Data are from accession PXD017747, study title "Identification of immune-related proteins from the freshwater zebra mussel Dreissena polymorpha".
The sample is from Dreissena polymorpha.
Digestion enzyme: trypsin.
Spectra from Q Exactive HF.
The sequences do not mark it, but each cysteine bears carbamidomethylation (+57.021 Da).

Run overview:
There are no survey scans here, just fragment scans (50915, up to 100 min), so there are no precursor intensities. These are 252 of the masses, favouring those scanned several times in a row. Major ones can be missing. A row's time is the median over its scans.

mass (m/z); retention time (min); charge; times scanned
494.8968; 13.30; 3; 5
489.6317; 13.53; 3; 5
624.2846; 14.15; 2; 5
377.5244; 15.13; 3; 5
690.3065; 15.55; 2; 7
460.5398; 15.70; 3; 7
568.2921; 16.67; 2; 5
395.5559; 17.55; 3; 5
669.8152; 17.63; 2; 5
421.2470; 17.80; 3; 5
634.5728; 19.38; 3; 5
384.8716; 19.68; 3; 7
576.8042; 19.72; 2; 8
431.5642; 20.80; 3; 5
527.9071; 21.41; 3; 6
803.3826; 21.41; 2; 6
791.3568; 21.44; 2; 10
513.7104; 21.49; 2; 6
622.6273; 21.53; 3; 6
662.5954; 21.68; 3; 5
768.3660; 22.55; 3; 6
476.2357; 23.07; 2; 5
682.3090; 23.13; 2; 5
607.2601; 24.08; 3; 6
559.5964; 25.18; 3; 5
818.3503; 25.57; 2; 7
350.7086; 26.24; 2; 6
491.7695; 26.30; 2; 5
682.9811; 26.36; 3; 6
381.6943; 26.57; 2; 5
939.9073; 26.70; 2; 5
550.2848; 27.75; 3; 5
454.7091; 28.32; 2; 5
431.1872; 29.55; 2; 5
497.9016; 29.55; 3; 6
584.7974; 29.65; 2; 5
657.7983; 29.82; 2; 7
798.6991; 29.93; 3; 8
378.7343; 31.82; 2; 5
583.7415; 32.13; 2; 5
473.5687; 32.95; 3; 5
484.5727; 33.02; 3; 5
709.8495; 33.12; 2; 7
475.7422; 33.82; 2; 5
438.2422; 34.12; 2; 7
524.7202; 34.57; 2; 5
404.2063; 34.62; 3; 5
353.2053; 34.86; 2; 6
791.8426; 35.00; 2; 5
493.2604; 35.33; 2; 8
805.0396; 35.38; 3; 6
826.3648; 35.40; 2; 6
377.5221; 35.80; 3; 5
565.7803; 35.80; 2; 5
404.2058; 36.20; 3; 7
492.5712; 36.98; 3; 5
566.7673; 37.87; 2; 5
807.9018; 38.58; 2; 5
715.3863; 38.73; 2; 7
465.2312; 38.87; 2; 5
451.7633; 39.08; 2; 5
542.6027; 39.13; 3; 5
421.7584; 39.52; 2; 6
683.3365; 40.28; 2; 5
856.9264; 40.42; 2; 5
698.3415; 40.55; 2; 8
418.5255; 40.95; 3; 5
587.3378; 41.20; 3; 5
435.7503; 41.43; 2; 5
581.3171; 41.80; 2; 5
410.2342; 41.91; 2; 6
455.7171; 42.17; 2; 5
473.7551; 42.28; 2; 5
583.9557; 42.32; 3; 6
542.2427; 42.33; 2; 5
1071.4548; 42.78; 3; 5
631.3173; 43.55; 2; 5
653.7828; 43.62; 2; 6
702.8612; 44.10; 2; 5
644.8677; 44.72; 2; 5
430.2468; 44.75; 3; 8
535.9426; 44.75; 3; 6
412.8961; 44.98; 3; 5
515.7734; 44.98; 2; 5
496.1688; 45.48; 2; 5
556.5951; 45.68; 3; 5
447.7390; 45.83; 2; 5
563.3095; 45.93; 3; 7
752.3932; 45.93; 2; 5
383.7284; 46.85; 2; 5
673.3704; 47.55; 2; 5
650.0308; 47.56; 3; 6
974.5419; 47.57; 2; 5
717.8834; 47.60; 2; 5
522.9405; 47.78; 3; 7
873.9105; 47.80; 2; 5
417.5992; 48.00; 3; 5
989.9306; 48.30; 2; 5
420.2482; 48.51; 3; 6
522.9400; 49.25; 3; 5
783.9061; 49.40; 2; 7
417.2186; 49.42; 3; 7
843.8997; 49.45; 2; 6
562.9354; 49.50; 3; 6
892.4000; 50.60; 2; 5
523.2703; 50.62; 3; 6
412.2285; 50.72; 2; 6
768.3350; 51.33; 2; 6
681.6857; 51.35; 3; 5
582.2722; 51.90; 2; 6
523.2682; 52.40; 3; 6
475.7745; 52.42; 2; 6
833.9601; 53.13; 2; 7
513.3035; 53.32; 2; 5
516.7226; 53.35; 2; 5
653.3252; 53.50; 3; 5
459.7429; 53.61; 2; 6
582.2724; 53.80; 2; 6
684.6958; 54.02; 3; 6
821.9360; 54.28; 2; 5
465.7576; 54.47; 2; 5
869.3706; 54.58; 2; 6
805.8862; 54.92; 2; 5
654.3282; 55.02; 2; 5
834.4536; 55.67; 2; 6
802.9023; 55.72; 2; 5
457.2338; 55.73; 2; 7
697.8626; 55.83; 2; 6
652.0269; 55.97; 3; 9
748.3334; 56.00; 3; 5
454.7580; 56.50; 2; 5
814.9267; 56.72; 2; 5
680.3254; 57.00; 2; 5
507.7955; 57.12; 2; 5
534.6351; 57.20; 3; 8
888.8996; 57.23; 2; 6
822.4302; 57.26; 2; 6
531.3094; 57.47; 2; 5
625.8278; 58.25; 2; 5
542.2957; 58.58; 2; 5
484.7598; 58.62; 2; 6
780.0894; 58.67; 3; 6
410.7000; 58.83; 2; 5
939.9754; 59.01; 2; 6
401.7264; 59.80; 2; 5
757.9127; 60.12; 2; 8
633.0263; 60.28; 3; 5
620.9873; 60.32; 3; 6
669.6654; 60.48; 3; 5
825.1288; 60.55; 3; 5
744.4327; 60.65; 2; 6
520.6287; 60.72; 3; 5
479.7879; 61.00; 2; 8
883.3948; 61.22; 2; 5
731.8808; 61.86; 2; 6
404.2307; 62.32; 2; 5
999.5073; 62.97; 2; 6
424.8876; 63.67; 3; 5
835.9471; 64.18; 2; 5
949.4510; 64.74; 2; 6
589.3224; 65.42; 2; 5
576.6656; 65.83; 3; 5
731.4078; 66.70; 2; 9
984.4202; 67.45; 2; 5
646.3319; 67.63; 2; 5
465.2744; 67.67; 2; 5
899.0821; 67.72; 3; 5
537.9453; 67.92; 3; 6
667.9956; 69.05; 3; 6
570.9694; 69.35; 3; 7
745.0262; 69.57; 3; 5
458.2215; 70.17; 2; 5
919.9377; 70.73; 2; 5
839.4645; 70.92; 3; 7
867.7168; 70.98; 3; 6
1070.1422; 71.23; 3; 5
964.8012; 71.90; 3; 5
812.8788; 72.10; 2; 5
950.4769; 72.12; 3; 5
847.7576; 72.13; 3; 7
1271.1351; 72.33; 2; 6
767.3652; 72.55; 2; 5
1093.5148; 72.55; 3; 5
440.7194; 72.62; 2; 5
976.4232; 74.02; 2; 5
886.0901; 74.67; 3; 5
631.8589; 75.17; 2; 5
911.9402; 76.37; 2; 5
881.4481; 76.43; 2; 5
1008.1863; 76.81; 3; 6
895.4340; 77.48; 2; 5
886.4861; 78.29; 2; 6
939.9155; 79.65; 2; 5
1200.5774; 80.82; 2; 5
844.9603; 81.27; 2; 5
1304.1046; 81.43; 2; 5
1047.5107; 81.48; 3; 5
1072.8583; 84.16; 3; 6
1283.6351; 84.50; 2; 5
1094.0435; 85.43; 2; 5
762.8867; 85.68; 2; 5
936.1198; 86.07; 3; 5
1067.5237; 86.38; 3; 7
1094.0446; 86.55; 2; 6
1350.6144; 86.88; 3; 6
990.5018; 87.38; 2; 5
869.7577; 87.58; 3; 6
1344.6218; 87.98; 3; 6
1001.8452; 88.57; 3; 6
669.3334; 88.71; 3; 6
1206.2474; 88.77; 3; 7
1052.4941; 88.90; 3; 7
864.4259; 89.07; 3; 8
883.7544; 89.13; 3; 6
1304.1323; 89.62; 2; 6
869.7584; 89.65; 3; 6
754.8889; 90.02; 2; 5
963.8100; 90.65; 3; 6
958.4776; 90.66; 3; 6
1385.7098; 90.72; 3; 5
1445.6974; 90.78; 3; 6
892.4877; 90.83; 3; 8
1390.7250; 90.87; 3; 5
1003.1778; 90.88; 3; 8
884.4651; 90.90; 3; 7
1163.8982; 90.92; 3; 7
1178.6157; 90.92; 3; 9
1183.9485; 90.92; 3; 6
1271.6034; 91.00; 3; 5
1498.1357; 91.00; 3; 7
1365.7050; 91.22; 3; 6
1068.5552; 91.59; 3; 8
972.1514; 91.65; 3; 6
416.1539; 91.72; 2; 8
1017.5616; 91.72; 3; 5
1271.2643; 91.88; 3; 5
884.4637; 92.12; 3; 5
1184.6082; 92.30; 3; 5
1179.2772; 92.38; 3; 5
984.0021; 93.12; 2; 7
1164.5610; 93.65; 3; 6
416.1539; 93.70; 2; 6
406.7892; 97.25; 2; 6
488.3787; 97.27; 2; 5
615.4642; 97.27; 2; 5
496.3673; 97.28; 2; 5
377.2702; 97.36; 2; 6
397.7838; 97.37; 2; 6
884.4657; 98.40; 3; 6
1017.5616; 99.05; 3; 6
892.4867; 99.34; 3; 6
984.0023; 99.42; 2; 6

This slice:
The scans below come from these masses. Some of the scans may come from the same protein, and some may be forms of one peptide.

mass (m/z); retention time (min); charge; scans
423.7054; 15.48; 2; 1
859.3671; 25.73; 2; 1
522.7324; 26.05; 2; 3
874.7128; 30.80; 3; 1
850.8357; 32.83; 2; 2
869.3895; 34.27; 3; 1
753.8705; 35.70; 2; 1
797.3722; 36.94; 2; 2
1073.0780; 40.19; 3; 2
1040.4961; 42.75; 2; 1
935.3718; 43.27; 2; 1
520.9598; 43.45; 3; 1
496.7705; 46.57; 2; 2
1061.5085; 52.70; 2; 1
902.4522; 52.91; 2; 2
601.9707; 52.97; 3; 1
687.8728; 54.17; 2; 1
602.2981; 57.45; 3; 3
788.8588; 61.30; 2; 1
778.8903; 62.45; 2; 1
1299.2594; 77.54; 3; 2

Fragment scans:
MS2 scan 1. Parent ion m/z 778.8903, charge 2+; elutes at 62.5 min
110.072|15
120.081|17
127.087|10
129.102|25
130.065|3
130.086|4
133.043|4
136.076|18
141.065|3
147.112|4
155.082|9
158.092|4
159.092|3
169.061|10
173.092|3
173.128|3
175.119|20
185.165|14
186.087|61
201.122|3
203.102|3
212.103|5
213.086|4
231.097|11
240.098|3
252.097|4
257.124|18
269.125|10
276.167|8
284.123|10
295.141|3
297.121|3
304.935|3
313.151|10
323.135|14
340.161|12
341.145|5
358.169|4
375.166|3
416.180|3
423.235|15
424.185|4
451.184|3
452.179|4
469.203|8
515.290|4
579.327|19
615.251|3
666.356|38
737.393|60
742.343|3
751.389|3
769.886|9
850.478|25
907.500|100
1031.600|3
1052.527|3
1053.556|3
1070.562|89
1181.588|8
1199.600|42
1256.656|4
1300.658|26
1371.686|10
Candidate: ANATEYGLASGVFTR
Probability correct: 99%
Peaks accounted for: 120.081 (imm. F), 136.076 (imm. Y), 155.082 (int. AT-18), 158.092 (a2), 169.061 (b2-17), 173.092 (int. AT), 175.119 (y1), 186.087 (b2), 203.102 (int. TE-28), 213.086 (int. TE-18), 231.097 (int. TE), 240.098 (b3-17), 257.124 (b3), 276.167 (y2), 340.161 (b4-18), 341.145 (b4-17), 358.169 (b4), 416.180 (int. NATE), 423.235 (y3), 451.184 (int. TEYG), 469.203 (b5-18), 579.327 (y5), 666.356 (y6), 737.393 (y7), 769.886 (prec-18^2+), 850.478 (y8), 907.500 (y9), 1070.562 (y10), 1181.588 (y11-18), 1199.600 (y11), 1300.658 (y12), 1371.686 (y13)

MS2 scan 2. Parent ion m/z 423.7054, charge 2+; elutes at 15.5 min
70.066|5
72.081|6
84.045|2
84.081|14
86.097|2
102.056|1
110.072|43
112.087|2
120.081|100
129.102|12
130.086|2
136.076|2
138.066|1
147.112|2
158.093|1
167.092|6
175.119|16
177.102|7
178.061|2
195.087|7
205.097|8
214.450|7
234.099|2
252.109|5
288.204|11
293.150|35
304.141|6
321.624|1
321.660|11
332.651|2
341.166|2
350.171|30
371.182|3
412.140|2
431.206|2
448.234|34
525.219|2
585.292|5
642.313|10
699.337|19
Candidate: FGGHCIR
Probability correct: 99%
Peaks accounted for: 86.097 (imm. L/I), 110.072 (imm. H), 112.087 (imm. R-17), 120.081 (imm. F), 158.093 (y1-17), 167.092 (int. GH-28), 175.119 (y1), 177.102 (a2), 195.087 (int. GH), 205.097 (b2), 252.109 (int. GGH), 288.204 (y2), 293.150 (y4^2+), 321.660 (y5^2+), 350.171 (y6^2+), 412.140 (int. GGHC), 431.206 (y3-17), 448.234 (y3), 585.292 (y4), 642.313 (y5), 699.337 (y6)

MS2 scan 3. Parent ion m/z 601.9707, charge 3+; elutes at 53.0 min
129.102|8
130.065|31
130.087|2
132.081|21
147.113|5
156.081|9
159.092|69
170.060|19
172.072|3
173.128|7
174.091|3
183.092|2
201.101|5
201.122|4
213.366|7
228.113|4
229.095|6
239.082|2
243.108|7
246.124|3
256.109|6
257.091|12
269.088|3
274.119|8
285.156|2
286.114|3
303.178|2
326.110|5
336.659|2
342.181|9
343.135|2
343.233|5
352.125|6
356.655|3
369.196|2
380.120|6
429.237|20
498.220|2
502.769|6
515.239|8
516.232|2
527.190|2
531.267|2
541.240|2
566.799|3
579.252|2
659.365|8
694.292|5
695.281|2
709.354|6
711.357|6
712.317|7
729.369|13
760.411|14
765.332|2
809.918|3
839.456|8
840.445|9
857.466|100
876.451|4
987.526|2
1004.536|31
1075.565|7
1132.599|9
Candidate: WSLGNNGAFPTCRPVK
Probability correct: 99%
Peaks accounted for: 129.102 (y1-18), 130.087 (y1-17), 147.113 (y1), 159.092 (imm. W), 172.072 (int. GN), 173.128 (int. SL-28), 201.122 (int. SL), 243.108 (int. NGA), 246.124 (a2), 256.109 (b2-18), 274.119 (b2), 285.156 (int. LGN), 286.114 (int. GNN), 343.135 (int. GNNG), 343.233 (y3), 369.196 (b3-18), 429.237 (y7^2+), 502.769 (y8^2+), 515.239 (int. PTCR), 541.240 (b5-17), 566.799 (y10^2+), 659.365 (y5), 709.354 (y13^2+), 711.357 (int. PTCRPV), 760.411 (y6), 839.456 (y7-18), 840.445 (y7-17), 857.466 (y7), 1004.536 (y8), 1075.565 (y9), 1132.599 (y10)

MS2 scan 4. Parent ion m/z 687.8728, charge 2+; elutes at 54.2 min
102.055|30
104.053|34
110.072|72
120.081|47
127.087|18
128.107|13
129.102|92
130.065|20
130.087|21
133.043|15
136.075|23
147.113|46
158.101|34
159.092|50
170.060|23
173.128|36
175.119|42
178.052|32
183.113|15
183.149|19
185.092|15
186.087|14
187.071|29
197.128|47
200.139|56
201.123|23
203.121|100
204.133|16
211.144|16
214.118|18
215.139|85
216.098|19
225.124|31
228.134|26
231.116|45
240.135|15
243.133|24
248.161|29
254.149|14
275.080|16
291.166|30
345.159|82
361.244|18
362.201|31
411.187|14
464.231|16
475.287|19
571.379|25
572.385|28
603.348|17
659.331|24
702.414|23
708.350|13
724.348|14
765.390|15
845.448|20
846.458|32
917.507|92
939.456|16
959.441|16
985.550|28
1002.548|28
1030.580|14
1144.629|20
Candidate: MVNISQVQLASGK
Probability correct: 99%
Peaks accounted for: 104.053 (imm. M), 129.102 (y1-18), 130.087 (y1-17), 147.113 (y1), 203.121 (a2), 204.133 (y2), 216.098 (int. ASG), 231.116 (b2), 291.166 (y3), 345.159 (b3), 362.201 (y4), 475.287 (y5), 603.348 (y6), 702.414 (y7), 917.507 (y9), 1030.580 (y10), 1144.629 (y11)

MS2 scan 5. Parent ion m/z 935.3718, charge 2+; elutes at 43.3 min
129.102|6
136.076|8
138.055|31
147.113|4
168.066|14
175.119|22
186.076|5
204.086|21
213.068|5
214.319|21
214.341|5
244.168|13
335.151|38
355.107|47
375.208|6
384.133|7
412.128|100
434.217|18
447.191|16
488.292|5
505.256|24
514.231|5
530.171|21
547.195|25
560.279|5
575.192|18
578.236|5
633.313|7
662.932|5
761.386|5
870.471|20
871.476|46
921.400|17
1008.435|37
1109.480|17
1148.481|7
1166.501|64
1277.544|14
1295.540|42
Candidate: CPN[-17.0265]GYEGTSCQQAVCR
Probability correct: 70%
Could also be: something unlisted, probability 30%
Peaks accounted for: 136.076 (imm. Y), 175.119 (y1), 335.151 (y2), 355.107 (b3), 384.133 (a4), 412.128 (b4), 434.217 (y3), 505.256 (y4), 547.195 (a5), 575.192 (b5), 633.313 (y5), 921.400 (y7), 1008.435 (y8), 1109.480 (y9), 1148.481 (y10-18), 1166.501 (y10), 1277.544 (y11-18), 1295.540 (y11)

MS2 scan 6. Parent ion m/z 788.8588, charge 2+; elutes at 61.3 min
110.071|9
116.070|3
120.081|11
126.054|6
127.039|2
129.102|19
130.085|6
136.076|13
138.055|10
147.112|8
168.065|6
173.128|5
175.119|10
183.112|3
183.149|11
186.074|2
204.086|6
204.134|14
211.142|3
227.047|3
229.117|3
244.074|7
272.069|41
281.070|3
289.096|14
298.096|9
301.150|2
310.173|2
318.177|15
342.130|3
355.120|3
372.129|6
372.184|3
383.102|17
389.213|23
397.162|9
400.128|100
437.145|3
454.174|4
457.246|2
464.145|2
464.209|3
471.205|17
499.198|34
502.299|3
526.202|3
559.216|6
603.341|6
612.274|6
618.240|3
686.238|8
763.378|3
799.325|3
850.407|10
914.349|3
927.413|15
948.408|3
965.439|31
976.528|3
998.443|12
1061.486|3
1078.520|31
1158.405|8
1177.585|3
Candidate: CQQ[-17.0265]VIDSCTIANGK
Probability correct: 70%
Could also be: CQ[-17.0265]QVIDSCTIANGK, probability 5%; something unlisted, probability 25%
Peaks accounted for, taking the likeliest candidate: 129.102 (y1-18), 130.085 (y1-17), 147.112 (y1), 204.134 (y2), 229.117 (int. ID), 272.069 (b2-17), 289.096 (b2), 301.150 (y3-17), 318.177 (y3), 372.129 (a3), 372.184 (y4-17), 383.102 (b3-17), 389.213 (y4), 400.128 (b3), 464.145 (int. DSCT), 471.205 (a4), 499.198 (b4), 502.299 (y5), 603.341 (y6), 612.274 (b5), 763.378 (y7), 850.407 (y8), 948.408 (y9-17), 965.439 (y9), 1061.486 (y10-17), 1078.520 (y10), 1177.585 (y11)

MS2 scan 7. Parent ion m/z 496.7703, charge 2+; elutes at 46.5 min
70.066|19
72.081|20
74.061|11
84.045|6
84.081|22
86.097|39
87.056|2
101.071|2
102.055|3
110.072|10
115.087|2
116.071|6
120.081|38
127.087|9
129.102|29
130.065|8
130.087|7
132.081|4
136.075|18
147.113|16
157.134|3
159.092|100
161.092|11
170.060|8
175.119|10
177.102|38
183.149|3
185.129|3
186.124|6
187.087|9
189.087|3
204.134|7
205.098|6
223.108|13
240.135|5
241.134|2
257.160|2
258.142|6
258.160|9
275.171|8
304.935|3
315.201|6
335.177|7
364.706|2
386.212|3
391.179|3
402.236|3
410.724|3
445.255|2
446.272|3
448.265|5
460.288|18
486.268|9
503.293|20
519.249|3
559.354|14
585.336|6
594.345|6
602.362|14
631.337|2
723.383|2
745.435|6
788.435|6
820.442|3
Candidate: GFWVGK[+43.0058]QK
Probability correct: 90%
Peaks accounted for: 72.081 (imm. V), 84.045 (imm. Q-17), 84.081 (imm. K-17), 101.071 (imm. Q), 120.081 (imm. F), 129.102 (y1-18), 130.087 (y1-17), 147.113 (y1), 159.092 (imm. W), 177.102 (a2), 187.087 (b2-18), 205.098 (b2), 257.160 (y2-18), 258.142 (y2-17), 275.171 (y2), 386.212 (y6-17^2+), 391.179 (b3), 446.272 (y3), 486.268 (y4-17), 503.293 (y4), 585.336 (y5-17), 602.362 (y5), 788.435 (y6)

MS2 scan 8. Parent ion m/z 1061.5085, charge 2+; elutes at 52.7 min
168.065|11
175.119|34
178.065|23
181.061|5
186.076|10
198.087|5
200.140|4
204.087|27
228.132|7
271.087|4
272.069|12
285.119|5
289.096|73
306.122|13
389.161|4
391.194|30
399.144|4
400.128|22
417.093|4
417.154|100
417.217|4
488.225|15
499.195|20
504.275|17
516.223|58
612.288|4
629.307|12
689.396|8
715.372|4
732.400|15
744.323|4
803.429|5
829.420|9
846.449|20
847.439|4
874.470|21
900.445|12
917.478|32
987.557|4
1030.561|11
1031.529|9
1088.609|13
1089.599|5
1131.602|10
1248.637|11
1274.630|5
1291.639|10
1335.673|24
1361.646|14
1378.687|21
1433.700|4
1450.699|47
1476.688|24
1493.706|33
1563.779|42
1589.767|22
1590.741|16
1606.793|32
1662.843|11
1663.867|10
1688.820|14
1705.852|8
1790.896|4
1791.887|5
Candidate: CQQVIDSCTIANGK[+43.0058]ITDR
Probability correct: 90%
Peaks accounted for: 175.119 (y1), 200.140 (int. QV-28), 228.132 (int. QV), 271.087 (b2-18), 272.069 (b2-17), 289.096 (b2), 389.161 (a3), 391.194 (y3), 399.144 (b3-18), 400.128 (b3-17), 417.154 (b3), 488.225 (a4), 499.195 (b4-17), 504.275 (y4), 516.223 (b4), 612.288 (b5-17), 629.307 (b5), 715.372 (y6-17), 732.400 (y6), 829.420 (y7-17), 846.449 (y7), 900.445 (y8-17), 917.478 (y8), 1030.561 (y9), 1131.602 (y10), 1291.639 (y11), 1361.646 (y12-17), 1378.687 (y12), 1476.688 (y13-17), 1493.706 (y13), 1589.767 (y14-17), 1606.793 (y14), 1688.820 (y15-17), 1705.852 (y15)

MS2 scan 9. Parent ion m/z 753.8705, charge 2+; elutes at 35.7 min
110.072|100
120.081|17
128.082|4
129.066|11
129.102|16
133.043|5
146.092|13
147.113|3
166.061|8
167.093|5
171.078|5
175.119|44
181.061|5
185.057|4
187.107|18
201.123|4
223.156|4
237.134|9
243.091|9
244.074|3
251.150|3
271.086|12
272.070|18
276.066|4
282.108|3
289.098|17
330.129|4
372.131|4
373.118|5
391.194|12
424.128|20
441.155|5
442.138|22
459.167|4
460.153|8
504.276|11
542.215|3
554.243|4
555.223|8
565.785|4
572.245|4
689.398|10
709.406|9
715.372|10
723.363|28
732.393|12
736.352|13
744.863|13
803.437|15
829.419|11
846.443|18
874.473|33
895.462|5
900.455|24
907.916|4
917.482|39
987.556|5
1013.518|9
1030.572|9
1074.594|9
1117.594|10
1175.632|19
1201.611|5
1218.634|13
Candidate: QCTSIANGK[+43.0058]ITDR
Probability correct: 90%
Peaks accounted for: 133.043 (imm. C(cam)), 175.119 (y1), 271.086 (b2-18), 272.070 (b2-17), 289.098 (b2), 372.131 (b3-18), 373.118 (b3-17), 391.194 (y3), 459.167 (b4-18), 460.153 (b4-17), 504.276 (y4), 572.245 (b5-18), 715.372 (y6-17), 732.393 (y6), 744.863 (prec-18^2+), 829.419 (y7-17), 846.443 (y7), 900.455 (y8-17), 917.482 (y8), 1030.572 (y9), 1117.594 (y10), 1201.611 (y11-17), 1218.634 (y11)

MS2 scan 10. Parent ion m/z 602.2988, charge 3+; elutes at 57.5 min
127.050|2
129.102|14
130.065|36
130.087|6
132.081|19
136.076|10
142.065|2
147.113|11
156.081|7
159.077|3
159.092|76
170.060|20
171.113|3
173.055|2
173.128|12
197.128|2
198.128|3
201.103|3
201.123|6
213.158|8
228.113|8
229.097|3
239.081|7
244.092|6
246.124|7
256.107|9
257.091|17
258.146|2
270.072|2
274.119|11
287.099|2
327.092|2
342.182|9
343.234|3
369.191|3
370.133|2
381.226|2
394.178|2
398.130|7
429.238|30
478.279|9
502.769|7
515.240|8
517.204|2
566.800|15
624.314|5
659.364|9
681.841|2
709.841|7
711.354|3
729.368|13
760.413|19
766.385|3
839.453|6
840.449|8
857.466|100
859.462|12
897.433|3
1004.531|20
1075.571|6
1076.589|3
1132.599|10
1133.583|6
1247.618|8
Relative to scan 3, this peptide measures about 0.98 Da heavier. Recurring here: that scan's y6, y7, y7^2+, y8, y8^2+, y9, y10 and y10^2+. Shifted by that mass, divided by the ion's charge: that scan's y13^2+ to 709.841.
Candidate: WSLGNN[+0.9840]GAFPTCRPVK
Probability correct: 99%
Peaks accounted for: 129.102 (y1-18), 130.087 (y1-17), 147.113 (y1), 159.092 (imm. W), 171.113 (int. LG), 173.055 (int. N[+0.9840]G), 173.128 (int. SL-28), 197.128 (int. PV), 201.123 (int. SL), 244.092 (int. N[+0.9840]GA), 246.124 (a2), 256.107 (b2-18), 258.146 (int. SLG), 274.119 (b2), 287.099 (int. GNN[+0.9840]), 343.234 (y3), 369.191 (b3-18), 429.238 (y7^2+), 502.769 (y8^2+), 515.240 (int. PTCR), 566.800 (y10^2+), 624.314 (y11^2+), 659.364 (y5), 709.841 (y13^2+), 760.413 (y6), 766.385 (y14^2+), 839.453 (y7-18), 840.449 (y7-17), 857.466 (y7), 1004.531 (y8), 1075.571 (y9), 1132.599 (y10), 1247.618 (y11)

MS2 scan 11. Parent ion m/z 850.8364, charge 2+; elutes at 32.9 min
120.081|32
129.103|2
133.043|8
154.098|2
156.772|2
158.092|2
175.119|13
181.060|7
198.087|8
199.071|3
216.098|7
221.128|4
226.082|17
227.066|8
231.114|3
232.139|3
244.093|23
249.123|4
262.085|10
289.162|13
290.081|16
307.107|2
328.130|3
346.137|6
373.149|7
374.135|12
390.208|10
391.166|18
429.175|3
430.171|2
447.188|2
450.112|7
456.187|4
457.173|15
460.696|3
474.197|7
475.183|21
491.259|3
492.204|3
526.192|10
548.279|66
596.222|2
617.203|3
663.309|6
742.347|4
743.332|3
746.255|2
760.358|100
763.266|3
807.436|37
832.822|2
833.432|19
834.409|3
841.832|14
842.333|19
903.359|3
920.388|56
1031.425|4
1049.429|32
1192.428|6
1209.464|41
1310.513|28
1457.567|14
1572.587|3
Candidate: QDFTCECPDGTTGGR
Probability correct: 99%
Peaks accounted for: 120.081 (imm. F), 133.043 (imm. C(cam)), 158.092 (y1-17), 175.119 (y1), 216.098 (a2), 221.128 (int. FT-28), 226.082 (b2-18), 227.066 (b2-17), 231.114 (int. FT-18), 232.139 (y2), 244.093 (b2), 249.123 (int. FT), 262.085 (int. TC), 289.162 (y3), 290.081 (int. CE), 373.149 (b3-18), 374.135 (b3-17), 390.208 (y4), 391.166 (b3), 450.112 (int. CEC), 460.696 (y9^2+), 474.197 (b4-18), 475.183 (b4-17), 491.259 (y5), 492.204 (b4), 548.279 (y6), 596.222 (y11-18^2+), 663.309 (y7), 742.347 (y8-18), 743.332 (y8-17), 760.358 (y8), 763.266 (b6-18), 841.832 (prec-18^2+), 842.333 (prec-17^2+), 903.359 (y9-17), 920.388 (y9), 1031.425 (y10-18), 1049.429 (y10), 1192.428 (y11-17), 1209.464 (y11), 1310.513 (y12), 1457.567 (y13), 1572.587 (y14)

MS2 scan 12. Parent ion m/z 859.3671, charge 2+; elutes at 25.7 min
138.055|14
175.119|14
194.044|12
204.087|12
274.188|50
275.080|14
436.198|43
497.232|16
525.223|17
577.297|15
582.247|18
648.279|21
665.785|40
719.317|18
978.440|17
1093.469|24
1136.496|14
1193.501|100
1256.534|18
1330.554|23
Candidate: GGCLHGGSCIAPDTCR
Probability correct: 99%
Peaks accounted for: 175.119 (y1), 275.080 (b3), 436.198 (y3), 497.232 (a5), 525.223 (b5), 582.247 (b6), 648.279 (y5), 665.785 (y12^2+), 719.317 (y6), 1136.496 (y10), 1193.501 (y11), 1330.554 (y12)

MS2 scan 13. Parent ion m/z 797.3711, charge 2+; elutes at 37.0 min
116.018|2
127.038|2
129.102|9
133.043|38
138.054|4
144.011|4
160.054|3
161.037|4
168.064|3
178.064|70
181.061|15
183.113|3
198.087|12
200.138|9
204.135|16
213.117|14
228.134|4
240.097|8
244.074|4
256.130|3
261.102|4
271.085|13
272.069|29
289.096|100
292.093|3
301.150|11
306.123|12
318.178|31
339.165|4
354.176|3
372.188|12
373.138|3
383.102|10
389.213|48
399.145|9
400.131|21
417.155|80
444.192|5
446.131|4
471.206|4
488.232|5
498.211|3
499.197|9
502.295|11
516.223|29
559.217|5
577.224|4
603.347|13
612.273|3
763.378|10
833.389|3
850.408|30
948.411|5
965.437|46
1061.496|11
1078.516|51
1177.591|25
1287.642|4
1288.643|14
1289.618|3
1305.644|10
Against scan 8, the neutral mass is about 528.27 Da lighter. The peaks in common include that scan's b2, b3 and b4. Moved by the same mass: that scan's y7 to 318.178 (y3 here), y8 to 389.213 (y4 here), y9 to 502.295 (y5 here), y11 to 763.378 (y7 here), y12 to 850.408 (y8 here).
Candidate: CQQVIDSCTIANGK
Probability correct: 99%
Peaks accounted for: 129.102 (y1-18), 133.043 (a1), 200.138 (int. QV-28), 204.135 (y2), 228.134 (int. QV), 261.102 (a2), 271.085 (b2-18), 272.069 (b2-17), 289.096 (b2), 301.150 (y3-17), 318.178 (y3), 372.188 (y4-17), 389.213 (y4), 399.145 (b3-18), 400.131 (b3-17), 417.155 (b3), 498.211 (b4-18), 499.197 (b4-17), 502.295 (y5), 516.223 (b4), 603.347 (y6), 612.273 (b5-17), 763.378 (y7), 833.389 (y8-17), 850.408 (y8), 948.411 (y9-17), 965.437 (y9), 1061.496 (y10-17), 1078.516 (y10), 1177.591 (y11), 1287.642 (y12-18), 1305.644 (y12)

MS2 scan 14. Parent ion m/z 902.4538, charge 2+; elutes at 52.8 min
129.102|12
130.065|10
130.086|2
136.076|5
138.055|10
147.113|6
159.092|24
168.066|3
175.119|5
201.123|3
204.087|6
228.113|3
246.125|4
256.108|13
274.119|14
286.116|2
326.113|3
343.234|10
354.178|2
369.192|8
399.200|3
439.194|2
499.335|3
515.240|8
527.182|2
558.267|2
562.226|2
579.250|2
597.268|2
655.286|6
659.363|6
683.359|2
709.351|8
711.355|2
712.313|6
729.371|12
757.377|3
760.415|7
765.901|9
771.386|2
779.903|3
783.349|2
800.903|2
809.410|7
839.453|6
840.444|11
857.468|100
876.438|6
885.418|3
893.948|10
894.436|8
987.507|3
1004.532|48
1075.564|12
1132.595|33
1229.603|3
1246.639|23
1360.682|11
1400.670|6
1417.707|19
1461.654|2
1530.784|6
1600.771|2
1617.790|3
Same neutral mass as scan 3, at another charge and at about the same time. The peaks in common include that scan's y3, y5, y6, y7, y8, y9, y10 and y13^2+.
Candidate: WSLGNNGAFPTCRPVK
Probability correct: 99%
Peaks accounted for: 129.102 (y1-18), 130.086 (y1-17), 147.113 (y1), 159.092 (imm. W), 201.123 (int. SL), 246.125 (a2), 256.108 (b2-18), 274.119 (b2), 286.116 (int. GNN), 343.234 (y3), 369.192 (b3-18), 399.200 (int. LGNN), 499.335 (y4), 515.240 (int. PTCR), 558.267 (b5), 655.286 (b6-17), 659.363 (y5), 709.351 (y13^2+), 712.313 (b7-17), 757.377 (y14-17^2+), 760.415 (y6), 765.901 (y14^2+), 783.349 (b8-17), 800.903 (y15-17^2+), 809.410 (y15^2+), 839.453 (y7-18), 840.444 (y7-17), 857.468 (y7), 893.948 (prec-17^2+), 987.507 (y8-17), 1004.532 (y8), 1075.564 (y9), 1132.595 (y10), 1229.603 (y11-17), 1246.639 (y11), 1360.682 (y12), 1400.670 (y13-17), 1417.707 (y13), 1461.654 (b13), 1530.784 (y14), 1600.771 (y15-17)

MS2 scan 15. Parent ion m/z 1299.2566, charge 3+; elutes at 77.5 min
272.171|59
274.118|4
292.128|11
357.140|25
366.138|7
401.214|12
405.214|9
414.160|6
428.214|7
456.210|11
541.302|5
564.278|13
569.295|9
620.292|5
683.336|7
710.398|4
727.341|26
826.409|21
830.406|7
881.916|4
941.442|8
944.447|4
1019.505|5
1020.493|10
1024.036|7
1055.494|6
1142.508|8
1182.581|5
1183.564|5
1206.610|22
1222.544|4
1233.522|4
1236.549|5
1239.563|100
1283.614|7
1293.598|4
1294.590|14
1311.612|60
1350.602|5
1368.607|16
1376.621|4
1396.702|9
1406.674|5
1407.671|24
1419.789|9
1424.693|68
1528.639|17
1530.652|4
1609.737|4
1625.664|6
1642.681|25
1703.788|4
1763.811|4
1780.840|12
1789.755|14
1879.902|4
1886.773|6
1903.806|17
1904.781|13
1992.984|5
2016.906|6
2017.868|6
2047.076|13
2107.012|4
Candidate: QYISWANRYEIPSGDVLNFNCEPSNDVYYEPR
Probability correct: 99%
Peaks accounted for: 272.171 (y2), 274.118 (b2-18), 292.128 (b2), 357.140 (int. PSGD), 401.214 (y3), 405.214 (b3), 414.160 (int. PSND), 456.210 (int. PSGDV), 564.278 (y4), 569.295 (int. PSGDVL), 620.292 (y10^2+), 727.341 (y5), 826.409 (y6), 881.916 (b15-18^2+), 941.442 (y7), 1019.505 (b8), 1055.494 (y8), 1142.508 (y9), 1182.581 (b9), 1222.544 (y10-17), 1236.549 (y21^2+), 1239.563 (y10), 1283.614 (a10), 1293.598 (prec-17^3+), 1294.590 (b10-17), 1311.612 (b10), 1350.602 (y11-18), 1368.607 (y11), 1396.702 (a11), 1406.674 (b11-18), 1407.671 (b11-17), 1424.693 (b11), 1528.639 (y12), 1609.737 (y27^2+), 1625.664 (y13-17), 1642.681 (y13), 1763.811 (b15-17), 1780.840 (b15), 1789.755 (y14), 1879.902 (b16), 1886.773 (y15-17), 1903.806 (y15), 1992.984 (b17), 2016.906 (y16), 2107.012 (b18)

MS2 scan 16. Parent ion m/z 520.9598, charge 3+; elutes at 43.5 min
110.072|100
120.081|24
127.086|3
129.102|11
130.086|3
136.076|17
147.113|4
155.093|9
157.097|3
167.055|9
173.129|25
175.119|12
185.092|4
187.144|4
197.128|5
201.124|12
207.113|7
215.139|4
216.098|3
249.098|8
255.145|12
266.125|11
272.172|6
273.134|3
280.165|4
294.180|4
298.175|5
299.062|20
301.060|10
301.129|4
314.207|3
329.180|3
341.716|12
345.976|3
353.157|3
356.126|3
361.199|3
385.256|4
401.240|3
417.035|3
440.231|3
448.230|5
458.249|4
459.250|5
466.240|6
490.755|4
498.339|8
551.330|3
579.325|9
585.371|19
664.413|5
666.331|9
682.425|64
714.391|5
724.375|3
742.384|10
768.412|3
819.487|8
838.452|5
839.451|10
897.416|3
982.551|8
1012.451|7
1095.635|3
Candidate: HQSIIYHPSLLPR
Probability correct: 99%
Peaks accounted for: 110.072 (imm. H), 136.076 (imm. Y), 157.097 (int. PS-28), 173.129 (int. SI-28), 175.119 (y1), 185.092 (int. PS), 201.124 (int. SI), 216.098 (int. QS), 249.098 (b2-17), 255.145 (y2-17), 266.125 (b2), 272.172 (y2), 273.134 (int. YH-28), 280.165 (int. PSL-18), 298.175 (int. PSL), 301.129 (int. YH), 314.207 (int. SII), 329.180 (int. QSI), 341.716 (y6^2+), 353.157 (b3), 385.256 (y3), 401.240 (y7-18^2+), 440.231 (b7^2+), 448.230 (b4-18), 466.240 (b4), 498.339 (y4), 551.330 (a5), 579.325 (b5), 585.371 (y5), 664.413 (y6-18), 682.425 (y6), 714.391 (a6), 724.375 (b6-18), 742.384 (b6), 819.487 (y7), 982.551 (y8), 1095.635 (y9)

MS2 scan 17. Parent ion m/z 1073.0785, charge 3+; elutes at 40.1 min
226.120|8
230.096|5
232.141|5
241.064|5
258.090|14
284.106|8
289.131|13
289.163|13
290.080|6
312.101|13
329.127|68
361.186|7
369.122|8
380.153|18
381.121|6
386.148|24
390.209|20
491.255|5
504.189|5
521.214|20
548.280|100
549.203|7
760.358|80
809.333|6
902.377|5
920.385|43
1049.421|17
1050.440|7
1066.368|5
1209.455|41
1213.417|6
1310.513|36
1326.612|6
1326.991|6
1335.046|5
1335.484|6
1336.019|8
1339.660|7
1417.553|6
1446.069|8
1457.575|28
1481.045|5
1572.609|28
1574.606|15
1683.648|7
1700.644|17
Compared with scan 11, the neutral mass is about 1516.56 Da heavier. The peaks in common include that scan's y6, y8, y9, y10, y11, y12, y13 and y14.
Candidate: CPAGYCENGGYCKQDFTCECPDGTTGGR
Probability correct: 99%
Peaks accounted for: 226.120 (int. PAG), 230.096 (a2), 232.141 (y2), 258.090 (b2), 289.131 (int. CK), 289.163 (y3), 290.080 (int. CE), 329.127 (b3), 381.121 (int. GYC), 386.148 (b4), 390.209 (y4), 491.255 (y5), 521.214 (a5), 548.280 (y6), 549.203 (b5), 760.358 (y8), 902.377 (y9-18), 920.385 (y9), 1049.421 (y10), 1066.368 (b10), 1209.455 (y11), 1310.513 (y12), 1335.484 (b22^2+), 1457.575 (y13), 1572.609 (y14), 1683.648 (y15-17), 1700.644 (y15)

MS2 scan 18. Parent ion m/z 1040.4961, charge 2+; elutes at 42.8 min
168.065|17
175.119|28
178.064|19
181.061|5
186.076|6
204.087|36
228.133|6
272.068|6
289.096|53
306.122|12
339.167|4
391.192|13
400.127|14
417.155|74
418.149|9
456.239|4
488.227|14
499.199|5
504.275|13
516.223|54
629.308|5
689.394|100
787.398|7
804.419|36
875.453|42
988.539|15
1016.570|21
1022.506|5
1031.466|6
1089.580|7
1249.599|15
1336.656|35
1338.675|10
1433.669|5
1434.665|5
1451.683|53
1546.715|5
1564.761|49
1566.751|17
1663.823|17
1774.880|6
Against scan 8, the neutral mass is about 42.02 Da lighter. Shared peaks include that scan's b2, b3, b4, b5, y1, y3 and y4. Shifted by that mass: scan 8's y7 to 804.419, y8 to 875.453, y9 to 988.539, y10 to 1089.580, y11 to 1249.599.
Candidate: CQQVIDSCTIAN[+0.9840]GKITDR
Probability correct: 98%
Peaks accounted for: 175.119 (y1), 228.133 (int. QV), 272.068 (b2-17), 289.096 (b2), 391.192 (y3), 400.127 (b3-17), 417.155 (b3), 488.227 (a4), 499.199 (b4-17), 504.275 (y4), 516.223 (b4), 629.308 (b5), 689.394 (y6), 787.398 (y7-17), 804.419 (y7), 875.453 (y8), 988.539 (y9), 1089.580 (y10), 1249.599 (y11), 1336.656 (y12), 1433.669 (y13-18), 1434.665 (y13-17), 1451.683 (y13), 1564.761 (y14), 1663.823 (y15), 1774.880 (y16-17)

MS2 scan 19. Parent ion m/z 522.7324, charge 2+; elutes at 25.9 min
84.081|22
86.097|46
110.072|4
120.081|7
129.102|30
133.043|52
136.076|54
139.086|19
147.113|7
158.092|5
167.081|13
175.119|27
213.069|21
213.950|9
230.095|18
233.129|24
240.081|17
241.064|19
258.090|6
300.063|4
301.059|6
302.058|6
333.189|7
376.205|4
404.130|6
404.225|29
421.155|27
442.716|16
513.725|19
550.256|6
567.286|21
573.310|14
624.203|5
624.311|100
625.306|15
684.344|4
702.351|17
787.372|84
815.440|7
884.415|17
Candidate: CPYGYAGTR
Probability correct: 99%
Peaks accounted for: 133.043 (a1), 136.076 (imm. Y), 158.092 (y1-17), 175.119 (y1), 230.095 (a2), 240.081 (b2-18), 258.090 (b2), 333.189 (y3), 404.225 (y4), 421.155 (b3), 442.716 (y8^2+), 513.725 (prec-18^2+), 550.256 (y5-17), 567.286 (y5), 624.311 (y6), 787.372 (y7), 884.415 (y8)

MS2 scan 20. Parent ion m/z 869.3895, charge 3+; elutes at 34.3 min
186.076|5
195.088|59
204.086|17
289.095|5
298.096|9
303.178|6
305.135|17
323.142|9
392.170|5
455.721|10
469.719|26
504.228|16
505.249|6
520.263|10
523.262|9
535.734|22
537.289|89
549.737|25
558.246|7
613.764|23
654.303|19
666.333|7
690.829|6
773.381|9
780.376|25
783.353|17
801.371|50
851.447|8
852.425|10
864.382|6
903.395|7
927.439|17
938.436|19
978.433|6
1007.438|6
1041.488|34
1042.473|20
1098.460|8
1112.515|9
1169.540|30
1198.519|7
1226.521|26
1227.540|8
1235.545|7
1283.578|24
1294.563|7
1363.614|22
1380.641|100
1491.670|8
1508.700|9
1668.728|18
Candidate: HGQSLMFHCQPNGANFNEPHQR
Probability correct: 99%
Peaks accounted for: 195.088 (b2), 289.095 (int. CQ), 298.096 (int. HC), 303.178 (y2), 305.135 (b3-18), 323.142 (b3), 392.170 (b4-18), 469.719 (b8^2+), 505.249 (b5-18), 520.263 (y4-17), 523.262 (b5), 537.289 (y4), 549.737 (b9^2+), 613.764 (b10^2+), 654.303 (b6), 666.333 (y5), 690.829 (y12^2+), 773.381 (a7), 780.376 (y6), 801.371 (b7), 903.395 (y15^2+), 927.439 (y7), 938.436 (b8), 1041.488 (y8), 1098.460 (b9), 1112.515 (y9), 1169.540 (y10), 1198.519 (a10), 1226.521 (b10), 1283.578 (y11), 1363.614 (y12-17), 1380.641 (y12), 1491.670 (y13-17), 1508.700 (y13), 1668.728 (y14)

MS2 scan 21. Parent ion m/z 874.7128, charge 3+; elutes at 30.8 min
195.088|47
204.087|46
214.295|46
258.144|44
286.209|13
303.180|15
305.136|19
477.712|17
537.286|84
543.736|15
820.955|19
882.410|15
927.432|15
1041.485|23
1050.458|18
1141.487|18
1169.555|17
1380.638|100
Against scan 20, this peptide measures about 15.97 Da heavier. The peaks in common include that scan's b2, y2, y4, y7, y8, y10 and y12. Shifted by that mass, divided by the ion's charge: scan 20's b8^2+ to 477.712.
Candidate: HGQSLM[+15.9949]FHCQPNGANFNEPHQR
Probability correct: 85%
Could also be: something unlisted, probability 15%
Peaks accounted for: 195.088 (b2), 303.180 (y2), 305.136 (b3-18), 477.712 (b8^2+), 537.286 (y4), 927.432 (y7), 1041.485 (y8), 1050.458 (y17^2+), 1141.487 (y19-18^2+), 1169.555 (y10), 1380.638 (y12)

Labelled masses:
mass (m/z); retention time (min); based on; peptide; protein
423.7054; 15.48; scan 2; FGGHCIR; Uncharacterized protein (A0A9D4FJQ2)
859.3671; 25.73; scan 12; GGCLHGGSCIAPDTCR; Uncharacterized protein (A0A9D4FJQ2)
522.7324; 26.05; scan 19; CPYGYAGTR; Uncharacterized protein (A0A9D4FJQ2)
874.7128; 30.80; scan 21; HGQSLM[+15.9949]FHCQPNGANFNEPHQR; Uncharacterized protein (A0A9D4FJQ2)
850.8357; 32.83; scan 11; QDFTCECPDGTTGGR; Uncharacterized protein (A0A9D4FJQ2)
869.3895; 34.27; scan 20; HGQSLMFHCQPNGANFNEPHQR; Uncharacterized protein (A0A9D4FJQ2)
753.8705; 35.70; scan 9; QCTSIANGK[+43.0058]ITDR; Uncharacterized protein (A0A9D4FJQ2)
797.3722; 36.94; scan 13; CQQVIDSCTIANGK; Uncharacterized protein (A0A9D4FJQ2)
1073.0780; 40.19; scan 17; CPAGYCENGGYCKQDFTCECPDGTTGGR; Uncharacterized protein (A0A9D4FJQ2)
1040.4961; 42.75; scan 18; CQQVIDSCTIAN[+0.9840]GKITDR; Uncharacterized protein (A0A9D4FJQ2)
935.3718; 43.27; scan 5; CPN[-17.0265]GYEGTSCQQAVCR (uncertain); Uncharacterized protein (A0A9D4FJQ2), if the peptide is right
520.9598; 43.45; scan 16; HQSIIYHPSLLPR; formyltetrahydrofolate dehydrogenase (A0A9D4RPE9)
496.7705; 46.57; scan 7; GFWVGK[+43.0058]QK; Uncharacterized protein (A0A9D4FJQ2)
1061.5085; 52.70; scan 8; CQQVIDSCTIANGK[+43.0058]ITDR; Uncharacterized protein (A0A9D4FJQ2)
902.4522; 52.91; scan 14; WSLGNNGAFPTCRPVK; Uncharacterized protein (A0A9D4FJQ2)
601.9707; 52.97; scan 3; WSLGNNGAFPTCRPVK; Uncharacterized protein (A0A9D4FJQ2)
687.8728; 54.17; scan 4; MVNISQVQLASGK; formyltetrahydrofolate dehydrogenase (A0A9D4RPE9)
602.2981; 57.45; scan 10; WSLGNN[+0.9840]GAFPTCRPVK; Uncharacterized protein (A0A9D4FJQ2)
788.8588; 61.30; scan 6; CQQ[-17.0265]VIDSCTIANGK (uncertain); Uncharacterized protein (A0A9D4FJQ2), if the peptide is right
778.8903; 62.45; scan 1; ANATEYGLASGVFTR; formyltetrahydrofolate dehydrogenase (A0A9D4RPE9)
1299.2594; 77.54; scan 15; QYISWANRYEIPSGDVLNFNCEPSNDVYYEPR; Uncharacterized protein (A0A9D4FJQ2)

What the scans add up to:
- Scans 1, 4 and 16: 3 peptides of formyltetrahydrofolate dehydrogenase (DPMN_000340, A0A9D4RPE9). These scans cover residues 379-391, 564-576 and 1104-1118 of its 1181 residues.
- Scans 2, 3, 7, 8, 9, 10, 11, 12, 13, 14, 15, 17, 18, 19, 20 and 21: 12 peptides of Uncharacterized protein (DPMN_152533, A0A9D4FJQ2). These scans cover residues 419-431, 501-532, 541-548, 577-583, 637-652, 685-711, 793-814 and 834-877 of its 898 residues. Scans 5 and 6 may belong here too.